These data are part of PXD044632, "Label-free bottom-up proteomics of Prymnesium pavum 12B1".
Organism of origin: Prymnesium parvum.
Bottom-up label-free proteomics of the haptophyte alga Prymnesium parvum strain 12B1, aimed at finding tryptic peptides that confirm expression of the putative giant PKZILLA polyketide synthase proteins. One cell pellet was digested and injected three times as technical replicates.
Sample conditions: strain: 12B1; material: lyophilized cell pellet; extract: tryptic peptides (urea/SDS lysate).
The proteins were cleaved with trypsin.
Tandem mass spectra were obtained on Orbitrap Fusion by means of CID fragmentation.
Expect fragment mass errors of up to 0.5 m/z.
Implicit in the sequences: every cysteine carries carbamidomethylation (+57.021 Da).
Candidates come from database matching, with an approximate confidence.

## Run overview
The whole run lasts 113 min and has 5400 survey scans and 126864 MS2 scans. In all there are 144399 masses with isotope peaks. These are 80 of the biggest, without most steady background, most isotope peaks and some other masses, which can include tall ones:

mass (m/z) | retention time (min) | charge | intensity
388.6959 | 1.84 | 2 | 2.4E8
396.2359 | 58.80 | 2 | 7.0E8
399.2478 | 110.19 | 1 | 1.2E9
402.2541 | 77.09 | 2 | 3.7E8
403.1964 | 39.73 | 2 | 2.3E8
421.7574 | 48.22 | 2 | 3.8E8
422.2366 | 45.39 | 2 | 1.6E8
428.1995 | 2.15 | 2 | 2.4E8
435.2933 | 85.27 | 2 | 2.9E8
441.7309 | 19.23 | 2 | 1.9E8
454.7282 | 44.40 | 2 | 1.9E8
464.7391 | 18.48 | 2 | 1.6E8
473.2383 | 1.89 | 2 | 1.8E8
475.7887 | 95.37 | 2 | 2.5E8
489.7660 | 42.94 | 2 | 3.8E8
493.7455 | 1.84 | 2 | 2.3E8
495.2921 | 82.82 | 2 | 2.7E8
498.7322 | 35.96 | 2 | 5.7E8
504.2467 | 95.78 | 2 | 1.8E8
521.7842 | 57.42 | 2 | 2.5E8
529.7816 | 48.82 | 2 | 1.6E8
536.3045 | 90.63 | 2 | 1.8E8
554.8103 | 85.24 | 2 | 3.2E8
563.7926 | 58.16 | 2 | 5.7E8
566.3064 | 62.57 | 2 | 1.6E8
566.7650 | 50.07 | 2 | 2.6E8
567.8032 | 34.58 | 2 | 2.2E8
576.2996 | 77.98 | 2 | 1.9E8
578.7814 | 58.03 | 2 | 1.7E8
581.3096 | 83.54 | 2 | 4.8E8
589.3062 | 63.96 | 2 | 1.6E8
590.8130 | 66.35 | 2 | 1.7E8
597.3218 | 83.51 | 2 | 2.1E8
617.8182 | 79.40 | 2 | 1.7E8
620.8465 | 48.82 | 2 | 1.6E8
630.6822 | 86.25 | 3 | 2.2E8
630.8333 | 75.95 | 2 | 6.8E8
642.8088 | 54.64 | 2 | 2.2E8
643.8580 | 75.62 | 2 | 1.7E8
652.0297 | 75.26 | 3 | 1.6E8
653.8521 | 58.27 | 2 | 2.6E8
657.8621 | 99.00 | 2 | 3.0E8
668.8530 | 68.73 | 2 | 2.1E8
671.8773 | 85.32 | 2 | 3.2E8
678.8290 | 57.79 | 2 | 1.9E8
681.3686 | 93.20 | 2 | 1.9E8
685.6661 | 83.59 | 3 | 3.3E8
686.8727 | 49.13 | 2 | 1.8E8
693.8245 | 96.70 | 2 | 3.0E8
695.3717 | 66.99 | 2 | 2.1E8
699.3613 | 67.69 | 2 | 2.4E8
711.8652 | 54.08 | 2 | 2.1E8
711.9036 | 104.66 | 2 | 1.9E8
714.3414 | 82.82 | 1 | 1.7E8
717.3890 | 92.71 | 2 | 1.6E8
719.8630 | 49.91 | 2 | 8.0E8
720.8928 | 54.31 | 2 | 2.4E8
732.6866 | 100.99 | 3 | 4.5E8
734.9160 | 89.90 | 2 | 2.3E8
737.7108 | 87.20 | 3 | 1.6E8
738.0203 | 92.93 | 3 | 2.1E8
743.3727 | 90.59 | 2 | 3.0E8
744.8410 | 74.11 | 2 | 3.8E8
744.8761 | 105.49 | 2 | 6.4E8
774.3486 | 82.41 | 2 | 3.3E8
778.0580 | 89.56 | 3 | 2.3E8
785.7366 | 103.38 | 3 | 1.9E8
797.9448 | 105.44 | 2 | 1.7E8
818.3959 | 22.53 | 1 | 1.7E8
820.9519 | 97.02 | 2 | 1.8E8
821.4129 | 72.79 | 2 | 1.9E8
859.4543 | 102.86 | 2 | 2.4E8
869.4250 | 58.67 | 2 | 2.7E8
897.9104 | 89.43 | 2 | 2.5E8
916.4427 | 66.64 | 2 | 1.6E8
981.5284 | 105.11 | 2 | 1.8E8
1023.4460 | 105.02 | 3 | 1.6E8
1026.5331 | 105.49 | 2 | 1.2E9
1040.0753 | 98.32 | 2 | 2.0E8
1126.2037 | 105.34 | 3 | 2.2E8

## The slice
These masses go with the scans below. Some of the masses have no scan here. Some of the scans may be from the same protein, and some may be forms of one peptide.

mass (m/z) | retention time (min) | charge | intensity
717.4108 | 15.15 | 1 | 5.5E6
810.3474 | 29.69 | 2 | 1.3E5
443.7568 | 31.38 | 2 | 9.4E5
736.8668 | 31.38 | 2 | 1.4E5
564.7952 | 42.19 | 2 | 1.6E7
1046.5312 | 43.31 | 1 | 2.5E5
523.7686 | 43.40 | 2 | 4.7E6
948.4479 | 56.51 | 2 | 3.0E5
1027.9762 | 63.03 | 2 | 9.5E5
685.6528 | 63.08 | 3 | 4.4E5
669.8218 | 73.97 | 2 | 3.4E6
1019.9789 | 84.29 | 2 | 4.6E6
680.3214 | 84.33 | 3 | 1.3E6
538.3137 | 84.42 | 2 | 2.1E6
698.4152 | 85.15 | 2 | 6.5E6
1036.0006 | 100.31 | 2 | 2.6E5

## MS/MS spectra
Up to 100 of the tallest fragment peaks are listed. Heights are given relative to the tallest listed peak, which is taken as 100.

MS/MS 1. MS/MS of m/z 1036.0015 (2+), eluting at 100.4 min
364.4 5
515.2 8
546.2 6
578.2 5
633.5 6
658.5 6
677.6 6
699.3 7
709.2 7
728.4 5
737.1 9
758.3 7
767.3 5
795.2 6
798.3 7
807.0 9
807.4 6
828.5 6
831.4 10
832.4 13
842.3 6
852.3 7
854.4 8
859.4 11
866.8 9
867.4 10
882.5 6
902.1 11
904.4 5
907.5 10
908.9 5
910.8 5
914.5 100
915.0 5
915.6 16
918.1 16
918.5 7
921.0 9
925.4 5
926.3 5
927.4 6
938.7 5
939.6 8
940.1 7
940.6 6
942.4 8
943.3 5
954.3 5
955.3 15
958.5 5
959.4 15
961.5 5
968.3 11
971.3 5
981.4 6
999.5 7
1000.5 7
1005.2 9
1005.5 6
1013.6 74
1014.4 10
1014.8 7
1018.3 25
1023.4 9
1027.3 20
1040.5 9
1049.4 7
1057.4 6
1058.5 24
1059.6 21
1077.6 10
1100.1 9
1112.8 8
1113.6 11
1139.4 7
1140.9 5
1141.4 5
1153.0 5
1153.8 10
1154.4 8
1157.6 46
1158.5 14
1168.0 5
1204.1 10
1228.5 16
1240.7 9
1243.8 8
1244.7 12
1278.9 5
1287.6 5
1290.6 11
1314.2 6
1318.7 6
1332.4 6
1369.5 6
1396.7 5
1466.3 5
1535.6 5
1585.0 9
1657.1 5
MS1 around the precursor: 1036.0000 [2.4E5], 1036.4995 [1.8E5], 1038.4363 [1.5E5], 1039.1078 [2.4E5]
Matches:
1. DFTYTEAMVVPTQQLAEK (very likely, 90%)
Source protein: Saccharopine dehydrogenase NADP binding domain-containing protein (AB1Y20_007871, A0AB34IUZ6)
Peaks accounted for: 854.4 is y15^2, 914.5 is y8, 959.4 is b8, 1013.6 is y9, 1027.3 is prec-H2O^2, 1040.5 is b9-H2O, 1058.5 is b9, 1059.6 is b9 M+1, 1112.8 is y10, 1157.6 is b10, 1158.5 is b10 M+1, 1243.8 is y11

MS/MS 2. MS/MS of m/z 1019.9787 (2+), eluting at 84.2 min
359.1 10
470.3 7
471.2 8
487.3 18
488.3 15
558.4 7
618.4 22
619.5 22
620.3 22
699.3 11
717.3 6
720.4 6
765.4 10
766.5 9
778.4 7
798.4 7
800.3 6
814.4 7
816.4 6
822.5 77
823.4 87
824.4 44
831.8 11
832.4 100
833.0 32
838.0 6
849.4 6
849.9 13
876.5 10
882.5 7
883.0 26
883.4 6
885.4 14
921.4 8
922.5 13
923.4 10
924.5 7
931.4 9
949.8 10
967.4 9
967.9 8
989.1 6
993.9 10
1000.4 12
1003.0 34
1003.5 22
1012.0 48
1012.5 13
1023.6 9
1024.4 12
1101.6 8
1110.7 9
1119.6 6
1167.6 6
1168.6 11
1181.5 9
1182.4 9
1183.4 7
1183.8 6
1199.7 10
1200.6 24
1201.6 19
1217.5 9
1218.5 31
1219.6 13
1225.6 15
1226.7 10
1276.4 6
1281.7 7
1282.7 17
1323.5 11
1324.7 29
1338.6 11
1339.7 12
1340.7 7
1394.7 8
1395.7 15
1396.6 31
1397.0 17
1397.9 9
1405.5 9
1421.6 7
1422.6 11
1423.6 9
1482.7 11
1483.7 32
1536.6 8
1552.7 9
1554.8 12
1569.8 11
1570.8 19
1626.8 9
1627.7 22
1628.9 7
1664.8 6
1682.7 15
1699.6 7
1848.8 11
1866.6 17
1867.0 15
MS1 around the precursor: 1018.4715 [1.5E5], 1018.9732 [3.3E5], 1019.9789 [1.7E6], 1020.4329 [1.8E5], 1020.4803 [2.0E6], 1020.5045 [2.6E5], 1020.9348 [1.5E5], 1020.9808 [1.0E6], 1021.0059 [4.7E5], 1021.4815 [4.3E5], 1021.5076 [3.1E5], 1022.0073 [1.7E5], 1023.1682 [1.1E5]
Matches:
1. AAEAAGSSGGGGGSTVGFMQALR (very likely, 90%)
Source protein: Major facilitator superfamily (MFS) profile domain-containing protein (AB1Y20_020884, A0AB34JYI1)
Peaks accounted for: 359.1 is y3, 470.3 is y4-NH3, 471.2 is b6, 487.3 is y4, 558.4 is b7, 618.4 is y5, 765.4 is y6, 798.4 is b11-H2O, 816.4 is b11, 822.5 is y7, 921.4 is y8, 1012.0 is prec-NH3^2, 1101.6 is b15-NH3, 1199.7 is b16-H2O, 1217.5 is b16, 1394.7 is y15, 1421.6 is b18, 1552.7 is b19

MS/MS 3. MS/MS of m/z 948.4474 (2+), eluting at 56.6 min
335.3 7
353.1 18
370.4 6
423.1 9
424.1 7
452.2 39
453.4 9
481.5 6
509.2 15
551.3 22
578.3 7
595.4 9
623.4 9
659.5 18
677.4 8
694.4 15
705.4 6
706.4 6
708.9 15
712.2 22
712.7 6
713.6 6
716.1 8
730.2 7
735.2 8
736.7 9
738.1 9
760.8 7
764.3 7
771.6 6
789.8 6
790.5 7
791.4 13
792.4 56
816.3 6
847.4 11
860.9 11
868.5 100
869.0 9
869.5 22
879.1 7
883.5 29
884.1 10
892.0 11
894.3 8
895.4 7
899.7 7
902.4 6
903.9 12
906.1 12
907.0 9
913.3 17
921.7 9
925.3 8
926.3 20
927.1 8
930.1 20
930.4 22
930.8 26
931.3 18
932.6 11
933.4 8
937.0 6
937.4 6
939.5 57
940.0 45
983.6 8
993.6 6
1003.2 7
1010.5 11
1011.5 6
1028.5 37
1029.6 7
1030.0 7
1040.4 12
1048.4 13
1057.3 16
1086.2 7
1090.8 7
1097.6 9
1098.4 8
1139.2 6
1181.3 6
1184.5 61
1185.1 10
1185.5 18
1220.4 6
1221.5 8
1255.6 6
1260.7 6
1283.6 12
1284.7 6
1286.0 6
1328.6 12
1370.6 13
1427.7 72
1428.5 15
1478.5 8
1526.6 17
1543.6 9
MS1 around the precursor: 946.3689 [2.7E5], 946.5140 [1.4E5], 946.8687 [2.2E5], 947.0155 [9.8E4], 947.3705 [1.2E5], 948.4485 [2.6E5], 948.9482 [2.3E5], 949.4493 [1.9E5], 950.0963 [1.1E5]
Matches:
1. QQLVGSVSGGDPGYSETSK (near certain, 99%)
Source protein: Saccharopine dehydrogenase NADP binding domain-containing protein (AB1Y20_007871, A0AB34IUZ6)
Peaks accounted for: 335.3 is y3, 353.1 is b3-NH3, 452.2 is b4-NH3, 453.4 is b4-NH3 M+1, 509.2 is b5-NH3, 551.3 is y5, 595.4 is b6-H2O, 694.4 is b7-H2O, 712.2 is b7, 868.5 is y8, 913.3 is b10, 939.5 is prec-H2O^2, 983.6 is y9, 1010.5 is b11-H2O, 1028.5 is b11, 1029.6 is b11 M+1, 1040.4 is y10, 1097.6 is y11, 1184.5 is y12, 1283.6 is y13, 1284.7 is y13 M+1, 1328.6 is b14-NH3, 1370.6 is y14, 1427.7 is y15, 1428.5 is y15 M+1, 1526.6 is y16, 1543.6 is b16-H2O

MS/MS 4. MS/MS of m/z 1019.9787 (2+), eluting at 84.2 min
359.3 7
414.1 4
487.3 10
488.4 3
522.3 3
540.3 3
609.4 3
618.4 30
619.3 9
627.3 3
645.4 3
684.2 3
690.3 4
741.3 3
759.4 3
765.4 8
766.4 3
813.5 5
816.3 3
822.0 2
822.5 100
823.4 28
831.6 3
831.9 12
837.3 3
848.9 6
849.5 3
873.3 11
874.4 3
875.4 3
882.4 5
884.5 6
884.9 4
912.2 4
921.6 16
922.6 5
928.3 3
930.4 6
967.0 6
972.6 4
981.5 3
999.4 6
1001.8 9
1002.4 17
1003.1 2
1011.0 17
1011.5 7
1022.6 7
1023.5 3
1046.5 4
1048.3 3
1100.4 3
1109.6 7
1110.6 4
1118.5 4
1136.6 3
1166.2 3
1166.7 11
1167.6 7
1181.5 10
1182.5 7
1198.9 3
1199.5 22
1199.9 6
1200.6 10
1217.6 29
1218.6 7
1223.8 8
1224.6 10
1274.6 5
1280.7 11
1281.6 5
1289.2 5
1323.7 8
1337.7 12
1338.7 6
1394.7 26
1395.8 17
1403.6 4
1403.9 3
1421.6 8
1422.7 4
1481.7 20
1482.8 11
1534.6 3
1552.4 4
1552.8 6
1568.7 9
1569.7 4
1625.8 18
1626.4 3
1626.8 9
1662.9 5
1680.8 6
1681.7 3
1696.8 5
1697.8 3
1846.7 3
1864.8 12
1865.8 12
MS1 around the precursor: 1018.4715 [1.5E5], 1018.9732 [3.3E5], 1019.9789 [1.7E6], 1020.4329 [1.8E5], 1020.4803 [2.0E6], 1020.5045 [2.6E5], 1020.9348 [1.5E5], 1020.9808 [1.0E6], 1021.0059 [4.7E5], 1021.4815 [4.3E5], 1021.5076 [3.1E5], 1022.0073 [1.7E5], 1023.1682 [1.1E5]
The same precursor as scan 2 and at about the same time. The peaks in common include scan 2's b19, y3, y4, y5, y6, y7, y8 and y15.
Matches:
1. AAEAAGSSGGGGGSTVGFMQALR (near certain, 99%)
Source protein: Major facilitator superfamily (MFS) profile domain-containing protein (AB1Y20_020884, A0AB34JYI1)
Peaks accounted for: 359.3 is y3, 414.1 is b5, 487.3 is y4, 488.4 is y4 M+1, 540.3 is b7-H2O, 618.4 is y5, 619.3 is y5 M+1, 627.3 is b8-H2O, 645.4 is b8, 741.3 is b10-H2O, 759.4 is b10, 765.4 is y6, 766.4 is y6 M+1, 813.5 is y18^2, 816.3 is b11, 822.5 is y7, 823.4 is y7 M+1, 848.9 is y19^2, 873.3 is b12, 874.4 is b12 M+1, 884.5 is y20^2, 921.6 is y8, 922.6 is y8 M+1, 930.4 is b13, 999.4 is b14-H2O, 1011.0 is prec-H2O^2, 1022.6 is y9, 1023.5 is y9 M+1, 1100.4 is b15-H2O, 1109.6 is y10, 1110.6 is y10 M+1, 1118.5 is b15, 1166.7 is y11, 1167.6 is y11 M+1, 1199.5 is b16-H2O, 1217.6 is b16, 1218.6 is b16 M+1, 1223.8 is y12, 1274.6 is b17, 1280.7 is y13, 1281.6 is y13 M+1, 1337.7 is y14, 1338.7 is y14 M+1, 1394.7 is y15, 1395.8 is y15 M+1, 1403.6 is b18-H2O, 1421.6 is b18, 1422.7 is b18 M+1, 1481.7 is y16, 1482.8 is y16 M+1, 1552.8 is b19, 1568.7 is y17, 1569.7 is y17 M+1, 1625.8 is y18, 1680.8 is b20, 1681.7 is b20 M+1, 1696.8 is y19, 1697.8 is y19 M+1, 1864.8 is b22, 1865.8 is b22 M+1

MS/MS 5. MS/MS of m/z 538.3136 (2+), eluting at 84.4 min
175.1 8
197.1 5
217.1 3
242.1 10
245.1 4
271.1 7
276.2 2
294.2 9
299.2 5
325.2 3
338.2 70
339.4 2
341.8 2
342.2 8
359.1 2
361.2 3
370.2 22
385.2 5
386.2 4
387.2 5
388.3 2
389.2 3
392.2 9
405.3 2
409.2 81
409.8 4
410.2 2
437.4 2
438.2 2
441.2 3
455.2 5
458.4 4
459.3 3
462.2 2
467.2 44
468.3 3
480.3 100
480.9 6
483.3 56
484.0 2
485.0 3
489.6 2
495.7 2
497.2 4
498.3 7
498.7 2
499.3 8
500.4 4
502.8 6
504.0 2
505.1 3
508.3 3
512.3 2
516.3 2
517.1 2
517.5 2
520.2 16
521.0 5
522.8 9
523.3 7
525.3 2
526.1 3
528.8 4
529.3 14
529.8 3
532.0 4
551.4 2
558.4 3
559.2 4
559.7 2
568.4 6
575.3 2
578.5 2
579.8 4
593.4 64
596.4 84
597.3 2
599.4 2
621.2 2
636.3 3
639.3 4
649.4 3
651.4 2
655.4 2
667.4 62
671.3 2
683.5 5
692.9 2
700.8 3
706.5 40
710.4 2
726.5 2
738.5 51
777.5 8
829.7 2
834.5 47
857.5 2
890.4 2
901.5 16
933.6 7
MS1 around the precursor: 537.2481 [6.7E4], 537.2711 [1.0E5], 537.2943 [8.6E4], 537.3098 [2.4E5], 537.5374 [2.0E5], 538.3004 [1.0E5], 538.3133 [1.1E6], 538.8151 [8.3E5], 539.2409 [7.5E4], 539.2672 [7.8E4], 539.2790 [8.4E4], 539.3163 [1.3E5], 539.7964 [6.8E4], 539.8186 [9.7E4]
Matches:
1. AAVGALLAAYR (near certain, 99%)
Source protein: ADP,ATP carrier protein (AB1Y20_020395, A0AB34JUH6)
Peaks accounted for: 175.1 is y1, 242.1 is b3, 299.2 is b4, 338.2 is y2, 370.2 is b5, 392.2 is y3-NH3, 409.2 is y3, 467.2 is y9^2, 480.3 is y4, 483.3 is b6, 529.3 is prec-H2O^2, 593.4 is y5, 596.4 is b7, 597.3 is b7 M+1, 649.4 is b8-H2O, 667.4 is b8, 706.5 is y6, 738.5 is b9, 777.5 is y7, 834.5 is y8, 901.5 is b10, 933.6 is y9

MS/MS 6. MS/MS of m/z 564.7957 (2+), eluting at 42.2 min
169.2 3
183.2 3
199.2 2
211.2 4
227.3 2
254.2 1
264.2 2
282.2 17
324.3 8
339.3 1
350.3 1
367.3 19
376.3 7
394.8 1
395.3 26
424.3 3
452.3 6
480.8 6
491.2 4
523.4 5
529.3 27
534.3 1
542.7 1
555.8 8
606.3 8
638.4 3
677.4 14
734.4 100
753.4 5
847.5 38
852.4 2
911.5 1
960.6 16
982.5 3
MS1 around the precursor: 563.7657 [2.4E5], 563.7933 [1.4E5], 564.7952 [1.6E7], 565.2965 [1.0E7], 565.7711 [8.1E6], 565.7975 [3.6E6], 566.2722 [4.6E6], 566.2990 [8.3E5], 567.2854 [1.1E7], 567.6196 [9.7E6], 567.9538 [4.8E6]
Matches:
1. APLLGADDSAAK (near certain, 99%)
Source protein: Major facilitator superfamily (MFS) profile domain-containing protein (AB1Y20_020884, A0AB34JYI1)
Peaks accounted for: 169.2 is b2, 254.2 is a3, 264.2 is b3-H2O, 282.2 is b3, 367.3 is a4, 376.3 is y4, 395.3 is b4, 452.3 is b5, 480.8 is y10^2, 491.2 is y5, 523.4 is b6, 529.3 is y11^2, 555.8 is prec-H2O^2, 606.3 is y6, 638.4 is b7, 677.4 is y7, 734.4 is y8, 753.4 is b8, 847.5 is y9, 911.5 is b10, 960.6 is y10, 982.5 is b11

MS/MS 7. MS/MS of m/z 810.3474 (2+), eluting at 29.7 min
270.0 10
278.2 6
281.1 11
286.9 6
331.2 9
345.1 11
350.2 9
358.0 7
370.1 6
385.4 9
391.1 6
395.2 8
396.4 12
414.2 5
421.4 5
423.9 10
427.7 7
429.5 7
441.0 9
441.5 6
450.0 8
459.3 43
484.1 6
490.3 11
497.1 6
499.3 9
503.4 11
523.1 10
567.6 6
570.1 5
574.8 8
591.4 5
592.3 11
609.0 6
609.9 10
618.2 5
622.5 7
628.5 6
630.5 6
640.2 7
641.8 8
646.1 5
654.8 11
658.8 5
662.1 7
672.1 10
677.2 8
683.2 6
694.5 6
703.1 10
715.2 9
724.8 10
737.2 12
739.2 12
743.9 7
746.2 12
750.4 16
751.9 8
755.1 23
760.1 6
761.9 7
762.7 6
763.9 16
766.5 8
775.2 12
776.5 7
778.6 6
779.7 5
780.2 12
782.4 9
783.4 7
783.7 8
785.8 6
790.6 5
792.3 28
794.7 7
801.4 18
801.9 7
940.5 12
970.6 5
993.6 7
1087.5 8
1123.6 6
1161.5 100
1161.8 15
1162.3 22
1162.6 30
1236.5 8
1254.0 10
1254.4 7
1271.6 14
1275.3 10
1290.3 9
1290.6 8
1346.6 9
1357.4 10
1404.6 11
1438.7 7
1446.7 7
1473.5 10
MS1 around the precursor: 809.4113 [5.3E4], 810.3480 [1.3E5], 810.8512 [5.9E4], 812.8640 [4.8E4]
Matches:
1. TNDGAPAQQDSADAMK (near certain, 99%)
Source protein: t-SNARE coiled-coil homology domain-containing protein (AB1Y20_003424, A0AB34JBK1)
Peaks accounted for: 278.2 is y2, 331.2 is b3 or y3-H2O, 370.1 is b4-H2O, 441.0 is b5-H2O, 459.3 is b5, 703.1 is y14^2, 737.2 is y7, 801.4 is prec-H2O^2, 993.6 is y9, 1161.5 is y11, 1254.4 is b13-NH3, 1271.6 is b13, 1404.6 is y14, 1473.5 is b15

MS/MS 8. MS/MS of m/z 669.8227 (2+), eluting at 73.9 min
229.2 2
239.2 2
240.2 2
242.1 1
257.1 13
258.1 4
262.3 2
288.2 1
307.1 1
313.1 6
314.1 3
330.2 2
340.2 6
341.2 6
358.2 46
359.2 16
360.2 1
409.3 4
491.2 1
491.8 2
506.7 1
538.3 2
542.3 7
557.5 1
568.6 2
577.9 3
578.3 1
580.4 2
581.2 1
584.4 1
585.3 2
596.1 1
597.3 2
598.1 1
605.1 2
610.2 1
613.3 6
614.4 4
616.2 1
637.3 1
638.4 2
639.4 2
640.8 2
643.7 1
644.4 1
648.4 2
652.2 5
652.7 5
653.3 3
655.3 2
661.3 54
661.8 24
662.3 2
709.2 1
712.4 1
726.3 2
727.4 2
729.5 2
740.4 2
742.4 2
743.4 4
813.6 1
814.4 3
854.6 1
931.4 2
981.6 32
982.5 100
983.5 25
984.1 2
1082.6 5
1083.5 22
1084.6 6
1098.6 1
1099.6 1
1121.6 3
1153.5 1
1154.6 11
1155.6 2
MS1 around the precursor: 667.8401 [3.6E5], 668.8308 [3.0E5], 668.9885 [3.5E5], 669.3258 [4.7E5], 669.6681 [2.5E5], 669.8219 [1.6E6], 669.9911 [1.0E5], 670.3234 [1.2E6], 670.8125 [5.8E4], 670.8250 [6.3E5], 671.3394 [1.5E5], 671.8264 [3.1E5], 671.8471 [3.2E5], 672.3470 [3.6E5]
Matches:
1. NAATPAAEGFFSR (near certain, 99%)
Source protein: ADP,ATP carrier protein (AB1Y20_020395, A0AB34JUH6)
Peaks accounted for: 257.1 is b3, 262.3 is y2, 340.2 is b4-H2O, 358.2 is b4, 359.2 is b4 M+1, 409.3 is y3, 580.4 is b7-NH3, 613.3 is y5, 726.3 is b8, 981.6 is y9, 1082.6 is y10

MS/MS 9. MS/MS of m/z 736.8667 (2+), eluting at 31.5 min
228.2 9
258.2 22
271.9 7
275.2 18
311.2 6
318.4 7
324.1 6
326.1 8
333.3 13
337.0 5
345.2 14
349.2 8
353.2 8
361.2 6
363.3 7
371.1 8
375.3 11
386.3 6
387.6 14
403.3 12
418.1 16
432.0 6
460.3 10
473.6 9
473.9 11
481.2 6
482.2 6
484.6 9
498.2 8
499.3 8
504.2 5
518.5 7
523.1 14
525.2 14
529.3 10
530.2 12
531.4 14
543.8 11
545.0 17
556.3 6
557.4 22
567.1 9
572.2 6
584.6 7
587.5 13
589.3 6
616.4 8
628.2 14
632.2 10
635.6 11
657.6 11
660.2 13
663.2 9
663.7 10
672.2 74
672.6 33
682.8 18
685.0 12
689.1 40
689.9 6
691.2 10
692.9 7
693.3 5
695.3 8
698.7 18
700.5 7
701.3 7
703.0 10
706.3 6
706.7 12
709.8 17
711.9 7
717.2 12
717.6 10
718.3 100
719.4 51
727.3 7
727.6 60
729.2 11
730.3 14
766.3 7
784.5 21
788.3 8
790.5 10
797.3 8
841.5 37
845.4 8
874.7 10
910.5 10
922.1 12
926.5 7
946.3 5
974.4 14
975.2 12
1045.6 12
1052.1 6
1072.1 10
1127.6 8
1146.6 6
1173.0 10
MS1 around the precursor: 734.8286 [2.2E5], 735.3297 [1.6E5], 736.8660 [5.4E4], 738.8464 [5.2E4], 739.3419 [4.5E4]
Matches:
1. VAAGEAEGVGSQAAQK (near certain, 99%)
Source protein: Uncharacterized protein (AB1Y20_000324, A0AB34K7L2)
Peaks accounted for: 258.2 is y2-NH3, 275.2 is y2, 481.2 is b6-H2O, 499.3 is b6, 616.4 is y13^2, 628.2 is b7, 632.2 is y6, 689.1 is y7, 727.6 is prec-H2O^2, 766.3 is b9-H2O, 784.5 is b9, 788.3 is y8, 841.5 is b10, 845.4 is y9, 974.4 is y10, 1045.6 is y11, 1127.6 is b13

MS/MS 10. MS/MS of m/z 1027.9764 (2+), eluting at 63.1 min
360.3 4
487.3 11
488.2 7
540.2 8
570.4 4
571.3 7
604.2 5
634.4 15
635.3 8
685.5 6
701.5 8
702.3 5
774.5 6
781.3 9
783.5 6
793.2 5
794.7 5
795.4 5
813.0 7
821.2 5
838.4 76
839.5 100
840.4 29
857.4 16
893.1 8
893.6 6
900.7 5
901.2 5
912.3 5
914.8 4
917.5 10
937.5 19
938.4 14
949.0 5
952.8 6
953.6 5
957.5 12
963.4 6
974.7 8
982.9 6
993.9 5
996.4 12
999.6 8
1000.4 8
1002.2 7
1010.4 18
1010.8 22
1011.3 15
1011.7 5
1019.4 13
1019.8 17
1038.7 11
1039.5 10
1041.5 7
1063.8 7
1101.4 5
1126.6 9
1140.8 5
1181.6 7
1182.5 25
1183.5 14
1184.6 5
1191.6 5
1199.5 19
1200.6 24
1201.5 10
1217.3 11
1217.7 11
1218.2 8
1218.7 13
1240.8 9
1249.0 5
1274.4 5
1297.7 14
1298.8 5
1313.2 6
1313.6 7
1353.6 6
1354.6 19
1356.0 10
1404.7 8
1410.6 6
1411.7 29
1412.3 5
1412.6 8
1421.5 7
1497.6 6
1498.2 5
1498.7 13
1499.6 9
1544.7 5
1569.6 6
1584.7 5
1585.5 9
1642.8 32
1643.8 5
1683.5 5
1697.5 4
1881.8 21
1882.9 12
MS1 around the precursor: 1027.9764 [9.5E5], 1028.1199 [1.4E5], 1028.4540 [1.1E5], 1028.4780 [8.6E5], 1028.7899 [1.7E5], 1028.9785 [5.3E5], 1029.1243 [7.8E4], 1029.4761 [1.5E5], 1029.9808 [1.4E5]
Against scan 2, this peptide measures about 16.00 Da heavier. Shared peaks include scan 2's b16, b18 and y4. Shifted by that mass: scan 2's y5 to 634.4, y6 to 781.3, y7 to 838.4, y8 to 937.5, y15 to 1410.6.
Matches:
1. AAEAAGSSGGGGGSTVGFM(ox)QALR (near certain, 99%)
Source protein: Major facilitator superfamily (MFS) profile domain-containing protein (AB1Y20_020884, A0AB34JYI1)
Peaks accounted for: 487.3 is y4, 540.2 is b7-H2O, 634.4 is y5, 781.3 is y6, 838.4 is y7, 912.3 is b13-H2O, 937.5 is y8, 1019.8 is prec-NH3^2, 1038.7 is y9, 1182.5 is y11, 1183.5 is y11 M+1, 1199.5 is b16-H2O, 1217.7 is b16, 1274.4 is b17, 1353.6 is y14, 1410.6 is y15, 1421.5 is b18, 1497.6 is y16, 1584.7 is y17

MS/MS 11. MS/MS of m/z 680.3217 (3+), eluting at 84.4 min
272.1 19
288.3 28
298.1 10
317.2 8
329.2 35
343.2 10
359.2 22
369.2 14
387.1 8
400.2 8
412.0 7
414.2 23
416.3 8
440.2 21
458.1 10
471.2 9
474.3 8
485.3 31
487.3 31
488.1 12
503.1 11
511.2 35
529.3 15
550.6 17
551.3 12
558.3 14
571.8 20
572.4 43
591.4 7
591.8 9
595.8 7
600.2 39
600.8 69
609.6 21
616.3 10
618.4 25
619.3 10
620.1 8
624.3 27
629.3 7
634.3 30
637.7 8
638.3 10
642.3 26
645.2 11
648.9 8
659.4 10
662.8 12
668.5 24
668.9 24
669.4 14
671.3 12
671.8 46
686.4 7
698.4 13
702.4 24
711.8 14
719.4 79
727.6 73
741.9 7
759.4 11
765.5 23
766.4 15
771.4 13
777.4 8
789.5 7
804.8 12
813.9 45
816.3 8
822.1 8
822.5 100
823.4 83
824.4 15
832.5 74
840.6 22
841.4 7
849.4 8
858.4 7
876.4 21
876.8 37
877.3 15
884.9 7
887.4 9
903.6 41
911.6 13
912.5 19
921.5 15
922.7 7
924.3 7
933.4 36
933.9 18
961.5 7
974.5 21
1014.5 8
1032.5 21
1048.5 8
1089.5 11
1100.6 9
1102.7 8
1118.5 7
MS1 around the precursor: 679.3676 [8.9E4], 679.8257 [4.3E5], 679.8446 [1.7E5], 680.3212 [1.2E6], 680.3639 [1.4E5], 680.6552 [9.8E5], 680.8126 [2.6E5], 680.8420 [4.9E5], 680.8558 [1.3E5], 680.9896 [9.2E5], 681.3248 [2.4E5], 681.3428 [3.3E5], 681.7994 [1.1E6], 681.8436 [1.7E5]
The same neutral mass as scan 2, at another charge and at about the same time. The peaks in common include scan 2's b7, b11, y3, y4, y5, y6, y7 and y8.
Matches:
1. AAEAAGSSGGGGGSTVGFMQALR (near certain, 99%)
Source protein: Major facilitator superfamily (MFS) profile domain-containing protein (AB1Y20_020884, A0AB34JYI1)
Peaks accounted for: 272.1 is b3, 288.3 is y2, 343.2 is b4, 359.2 is y3, 414.2 is b5, 471.2 is b6, 487.3 is y4, 488.1 is y4 M+1, 558.3 is b7, 600.2 is b16-H2O^2 or y5-H2O, 609.6 is b16^2, 618.4 is y5, 619.3 is y5 M+1, 637.7 is b17^2, 645.2 is b8, 702.4 is b9, 759.4 is b10, 765.5 is y6, 813.9 is y18^2, 816.3 is b11, 822.5 is y7, 876.8 is b21^2, 903.6 is y8-H2O, 921.5 is y8, 922.7 is y8 M+1, 1118.5 is b15

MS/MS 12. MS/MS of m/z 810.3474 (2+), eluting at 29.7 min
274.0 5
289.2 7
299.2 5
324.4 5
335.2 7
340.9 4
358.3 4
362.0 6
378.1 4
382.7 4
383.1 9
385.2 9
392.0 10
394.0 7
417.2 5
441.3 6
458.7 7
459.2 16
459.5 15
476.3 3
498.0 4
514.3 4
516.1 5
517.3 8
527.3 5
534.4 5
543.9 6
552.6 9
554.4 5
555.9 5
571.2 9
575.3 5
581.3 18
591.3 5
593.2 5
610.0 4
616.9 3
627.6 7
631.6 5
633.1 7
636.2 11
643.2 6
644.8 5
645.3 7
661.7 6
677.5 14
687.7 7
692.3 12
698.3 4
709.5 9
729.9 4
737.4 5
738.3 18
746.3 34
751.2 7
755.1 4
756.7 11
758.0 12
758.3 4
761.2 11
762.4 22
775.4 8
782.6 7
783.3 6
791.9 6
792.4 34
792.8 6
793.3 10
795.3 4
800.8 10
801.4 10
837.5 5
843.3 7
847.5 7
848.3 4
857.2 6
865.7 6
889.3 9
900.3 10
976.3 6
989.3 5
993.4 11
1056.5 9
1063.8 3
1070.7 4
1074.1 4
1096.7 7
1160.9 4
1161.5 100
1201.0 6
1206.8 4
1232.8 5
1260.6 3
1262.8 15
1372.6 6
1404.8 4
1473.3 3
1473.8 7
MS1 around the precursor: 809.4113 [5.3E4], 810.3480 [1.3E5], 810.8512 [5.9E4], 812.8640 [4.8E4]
The same precursor as scan 7 and at about the same time. Recurring here: that scan's b5, y9 and y11.
Matches:
1. TNDGAPAQQDSADAMK (near certain, 99%)
Source protein: t-SNARE coiled-coil homology domain-containing protein (AB1Y20_003424, A0AB34JBK1)
Peaks accounted for: 459.2 is b5, 517.3 is y5-H2O, 581.3 is y11^2, 738.3 is b8-NH3, 801.4 is prec-H2O^2, 993.4 is y9, 1161.5 is y11

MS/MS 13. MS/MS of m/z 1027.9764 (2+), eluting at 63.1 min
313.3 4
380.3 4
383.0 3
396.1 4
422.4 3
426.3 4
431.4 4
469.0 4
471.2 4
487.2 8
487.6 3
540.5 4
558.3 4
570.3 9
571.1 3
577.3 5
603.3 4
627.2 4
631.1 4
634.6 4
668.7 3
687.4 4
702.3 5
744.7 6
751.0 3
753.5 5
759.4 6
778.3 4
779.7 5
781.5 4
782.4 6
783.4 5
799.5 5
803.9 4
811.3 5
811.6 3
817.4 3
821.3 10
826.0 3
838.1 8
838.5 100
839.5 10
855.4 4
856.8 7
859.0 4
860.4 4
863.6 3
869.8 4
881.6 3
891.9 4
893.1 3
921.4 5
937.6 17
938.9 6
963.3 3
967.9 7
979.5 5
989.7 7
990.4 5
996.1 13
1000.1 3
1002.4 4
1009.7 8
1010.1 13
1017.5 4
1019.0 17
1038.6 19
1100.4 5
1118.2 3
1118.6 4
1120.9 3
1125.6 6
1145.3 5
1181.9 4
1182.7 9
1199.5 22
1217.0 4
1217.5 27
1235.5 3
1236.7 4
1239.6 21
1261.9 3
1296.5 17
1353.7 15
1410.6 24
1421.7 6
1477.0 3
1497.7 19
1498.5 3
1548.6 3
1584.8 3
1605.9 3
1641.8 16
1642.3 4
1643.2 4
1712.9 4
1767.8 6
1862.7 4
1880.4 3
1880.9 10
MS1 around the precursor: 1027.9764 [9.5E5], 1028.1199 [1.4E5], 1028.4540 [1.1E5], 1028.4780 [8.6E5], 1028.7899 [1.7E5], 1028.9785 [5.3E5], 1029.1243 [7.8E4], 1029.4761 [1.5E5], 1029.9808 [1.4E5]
The same precursor as scan 10 and at about the same time. The peaks in common include scan 10's y7, y8, y9, y11, y14, y15, y16 and y17.
Matches:
1. AAEAAGSSGGGGGSTVGFM(ox)QALR (near certain, 99%)
Source protein: Major facilitator superfamily (MFS) profile domain-containing protein (AB1Y20_020884, A0AB34JYI1)
Peaks accounted for: 396.1 is b5-H2O, 471.2 is b6, 487.2 is y4, 558.3 is b7, 627.2 is b8-H2O, 702.3 is b9, 759.4 is b10, 781.5 is y6, 821.3 is y18^2 or y7-NH3, 838.5 is y7, 839.5 is y7 M+1, 855.4 is b12-H2O, 937.6 is y8, 1017.5 is b14, 1019.0 is prec-H2O^2, 1038.6 is y9, 1100.4 is b15-H2O, 1118.6 is b15, 1125.6 is y10, 1182.7 is y11, 1199.5 is b16-H2O, 1217.5 is b16, 1239.6 is y12, 1296.5 is y13, 1353.7 is y14, 1410.6 is y15, 1421.7 is b18, 1497.7 is y16, 1584.8 is y17, 1641.8 is y18, 1712.9 is y19, 1767.8 is b21, 1880.9 is b22

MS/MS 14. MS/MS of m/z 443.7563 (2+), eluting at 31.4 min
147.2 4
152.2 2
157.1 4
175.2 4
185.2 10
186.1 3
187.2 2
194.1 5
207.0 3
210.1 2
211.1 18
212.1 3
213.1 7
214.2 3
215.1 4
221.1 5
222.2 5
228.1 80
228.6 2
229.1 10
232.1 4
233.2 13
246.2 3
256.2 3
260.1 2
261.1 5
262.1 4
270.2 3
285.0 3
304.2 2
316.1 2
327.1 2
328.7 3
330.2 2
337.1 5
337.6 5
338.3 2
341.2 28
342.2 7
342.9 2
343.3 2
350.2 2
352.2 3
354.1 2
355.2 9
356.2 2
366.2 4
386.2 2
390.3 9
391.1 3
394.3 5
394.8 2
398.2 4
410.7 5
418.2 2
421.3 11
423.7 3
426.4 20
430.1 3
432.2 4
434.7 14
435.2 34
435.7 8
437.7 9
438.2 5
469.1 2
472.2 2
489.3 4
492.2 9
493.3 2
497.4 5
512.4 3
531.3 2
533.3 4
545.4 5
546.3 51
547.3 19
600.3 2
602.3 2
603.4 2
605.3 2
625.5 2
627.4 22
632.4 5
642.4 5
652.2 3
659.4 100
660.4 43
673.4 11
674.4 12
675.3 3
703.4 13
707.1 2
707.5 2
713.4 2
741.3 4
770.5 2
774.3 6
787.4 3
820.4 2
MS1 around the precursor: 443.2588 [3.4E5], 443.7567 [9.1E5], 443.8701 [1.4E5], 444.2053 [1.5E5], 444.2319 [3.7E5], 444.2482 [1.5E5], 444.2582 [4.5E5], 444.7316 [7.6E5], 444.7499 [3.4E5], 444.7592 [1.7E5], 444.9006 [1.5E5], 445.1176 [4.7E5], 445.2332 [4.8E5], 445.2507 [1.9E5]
Matches:
1. VNKLGEAR (likely, 75%)
2. anything else (long shot, 25%)
Peaks accounted for: 175.2 is y1, 228.1 is y2-H2O or b4^2, 246.2 is y2, 432.2 is y4, 435.2 is prec-H2O^2, 438.2 is b4-NH3, 512.4 is b5, 545.4 is y5, 673.4 is y6, 787.4 is y7

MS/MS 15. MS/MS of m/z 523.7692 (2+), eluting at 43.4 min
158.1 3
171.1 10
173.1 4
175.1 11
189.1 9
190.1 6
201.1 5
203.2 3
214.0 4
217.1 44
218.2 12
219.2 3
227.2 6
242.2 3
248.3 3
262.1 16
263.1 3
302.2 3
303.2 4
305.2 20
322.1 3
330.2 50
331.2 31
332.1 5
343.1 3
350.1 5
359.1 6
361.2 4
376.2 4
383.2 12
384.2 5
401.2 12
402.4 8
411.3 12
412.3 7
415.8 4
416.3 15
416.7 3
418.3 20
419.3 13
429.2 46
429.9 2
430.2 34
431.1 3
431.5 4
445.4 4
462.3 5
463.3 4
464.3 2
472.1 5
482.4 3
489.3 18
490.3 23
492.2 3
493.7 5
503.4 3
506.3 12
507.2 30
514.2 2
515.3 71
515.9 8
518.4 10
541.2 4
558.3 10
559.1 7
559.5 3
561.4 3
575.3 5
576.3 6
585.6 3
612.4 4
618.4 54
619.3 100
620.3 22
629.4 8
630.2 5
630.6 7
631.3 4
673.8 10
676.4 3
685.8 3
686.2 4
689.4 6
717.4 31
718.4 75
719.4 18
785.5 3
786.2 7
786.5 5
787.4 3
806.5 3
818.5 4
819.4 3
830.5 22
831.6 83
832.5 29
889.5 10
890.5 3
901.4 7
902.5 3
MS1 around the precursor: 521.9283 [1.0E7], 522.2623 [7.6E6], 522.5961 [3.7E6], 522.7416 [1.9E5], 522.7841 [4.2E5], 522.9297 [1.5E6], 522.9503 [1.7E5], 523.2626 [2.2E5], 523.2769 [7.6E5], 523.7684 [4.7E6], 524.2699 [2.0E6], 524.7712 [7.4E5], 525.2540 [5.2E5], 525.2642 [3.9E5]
Matches:
1. TDLVEAGVDK (near certain, 99%)
Source protein: Major facilitator superfamily (MFS) profile domain-containing protein (AB1Y20_020884, A0AB34JYI1)
Peaks accounted for: 189.1 is a2, 217.1 is b2, 262.1 is y2, 302.2 is a3, 330.2 is b3, 361.2 is y3, 401.2 is a4 or y4-NH3, 411.3 is b4-H2O, 418.3 is y4, 429.2 is b4, 489.3 is y5, 558.3 is b5, 618.4 is y6, 629.4 is b6, 717.4 is y7, 785.5 is b8, 830.5 is y8

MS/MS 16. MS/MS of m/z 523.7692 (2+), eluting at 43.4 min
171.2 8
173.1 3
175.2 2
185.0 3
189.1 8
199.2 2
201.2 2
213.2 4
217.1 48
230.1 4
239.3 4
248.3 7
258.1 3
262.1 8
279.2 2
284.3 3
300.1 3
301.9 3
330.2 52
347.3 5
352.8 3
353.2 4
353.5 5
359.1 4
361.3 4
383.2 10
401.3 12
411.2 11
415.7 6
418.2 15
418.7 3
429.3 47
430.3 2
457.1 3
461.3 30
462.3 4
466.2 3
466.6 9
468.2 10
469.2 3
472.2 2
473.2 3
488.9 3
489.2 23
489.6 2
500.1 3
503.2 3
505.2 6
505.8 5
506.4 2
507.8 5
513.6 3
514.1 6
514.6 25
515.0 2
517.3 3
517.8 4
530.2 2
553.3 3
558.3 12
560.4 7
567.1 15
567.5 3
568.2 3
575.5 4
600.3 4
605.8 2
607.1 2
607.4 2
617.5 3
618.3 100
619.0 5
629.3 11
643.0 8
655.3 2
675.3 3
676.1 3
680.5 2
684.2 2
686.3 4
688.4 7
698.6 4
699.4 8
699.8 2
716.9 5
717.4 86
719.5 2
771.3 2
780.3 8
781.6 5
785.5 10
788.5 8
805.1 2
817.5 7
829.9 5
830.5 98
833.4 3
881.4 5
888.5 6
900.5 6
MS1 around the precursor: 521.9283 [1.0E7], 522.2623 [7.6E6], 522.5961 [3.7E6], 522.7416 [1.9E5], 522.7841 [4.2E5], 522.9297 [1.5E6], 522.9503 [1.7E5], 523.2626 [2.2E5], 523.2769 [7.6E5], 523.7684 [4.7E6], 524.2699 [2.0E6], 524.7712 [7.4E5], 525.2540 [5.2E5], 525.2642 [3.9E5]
The same precursor as scan 15 and at about the same time. Recurring here: scan 15's b8, y2, y3, y4, y5, y6, y7 and y8.
Matches:
1. TDLVEAGVDK (near certain, 99%)
Source protein: Major facilitator superfamily (MFS) profile domain-containing protein (AB1Y20_020884, A0AB34JYI1)
Peaks accounted for: 189.1 is a2, 199.2 is b2-H2O, 217.1 is b2, 262.1 is y2, 330.2 is b3, 361.3 is y3, 401.3 is a4 or y4-NH3, 411.2 is b4-H2O, 418.2 is y4, 429.3 is b4, 430.3 is b4 M+1, 489.2 is y5, 514.6 is prec-H2O^2, 558.3 is b5, 600.3 is y6-H2O, 618.3 is y6, 629.3 is b6, 686.3 is b7, 699.4 is y7-H2O, 717.4 is y7, 785.5 is b8, 830.5 is y8, 900.5 is b9

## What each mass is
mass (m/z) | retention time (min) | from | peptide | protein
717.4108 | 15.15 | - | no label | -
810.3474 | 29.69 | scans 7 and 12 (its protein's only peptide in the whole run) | TNDGAPAQQDSADAMK | t-SNARE coiled-coil homology domain-containing protein (A0AB34JBK1) (rests on one peptide)
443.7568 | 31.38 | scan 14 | VNKLGEAR (uncertain) | -
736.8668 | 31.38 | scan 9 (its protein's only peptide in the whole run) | VAAGEAEGVGSQAAQK | Uncharacterized protein (A0AB34K7L2) (rests on one peptide)
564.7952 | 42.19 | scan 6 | APLLGADDSAAK | Major facilitator superfamily (MFS) profile domain-containing protein (A0AB34JYI1)
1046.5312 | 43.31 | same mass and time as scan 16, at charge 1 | TDLVEAGVDK | Major facilitator superfamily (MFS) profile domain-containing protein (A0AB34JYI1)
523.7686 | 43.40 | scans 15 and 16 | TDLVEAGVDK | Major facilitator superfamily (MFS) profile domain-containing protein (A0AB34JYI1)
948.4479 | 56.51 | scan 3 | QQLVGSVSGGDPGYSETSK | Saccharopine dehydrogenase NADP binding domain-containing protein (A0AB34IUZ6)
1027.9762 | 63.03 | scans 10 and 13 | AAEAAGSSGGGGGSTVGFM(ox)QALR | Major facilitator superfamily (MFS) profile domain-containing protein (A0AB34JYI1)
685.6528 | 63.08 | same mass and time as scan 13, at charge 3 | AAEAAGSSGGGGGSTVGFM(ox)QALR | Major facilitator superfamily (MFS) profile domain-containing protein (A0AB34JYI1)
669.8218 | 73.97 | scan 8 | NAATPAAEGFFSR | ADP,ATP carrier protein (A0AB34JUH6)
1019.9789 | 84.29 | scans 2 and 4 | AAEAAGSSGGGGGSTVGFMQALR | Major facilitator superfamily (MFS) profile domain-containing protein (A0AB34JYI1)
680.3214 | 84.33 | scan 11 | AAEAAGSSGGGGGSTVGFMQALR | Major facilitator superfamily (MFS) profile domain-containing protein (A0AB34JYI1)
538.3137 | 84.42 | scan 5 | AAVGALLAAYR | ADP,ATP carrier protein (A0AB34JUH6)
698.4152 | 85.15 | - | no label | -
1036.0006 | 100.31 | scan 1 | DFTYTEAMVVPTQQLAEK | Saccharopine dehydrogenase NADP binding domain-containing protein (A0AB34IUZ6)

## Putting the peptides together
- Scans 1 and 3: 2 peptides of Saccharopine dehydrogenase NADP binding domain-containing protein (AB1Y20_007871, A0AB34IUZ6). These scans cover residues 267-284 and 336-354 of its 414 residues.
- Scans 2, 4, 6, 10, 11, 13, 15 and 16: 3 peptides of Major facilitator superfamily (MFS) profile domain-containing protein (AB1Y20_020884, A0AB34JYI1). These scans cover residues 5-16, 47-56 and 225-247 of its 447 residues.
- Scans 5 and 8: 2 peptides of ADP,ATP carrier protein (AB1Y20_020395, A0AB34JUH6). These scans cover residues 36-48 and 83-93 of its 374 residues.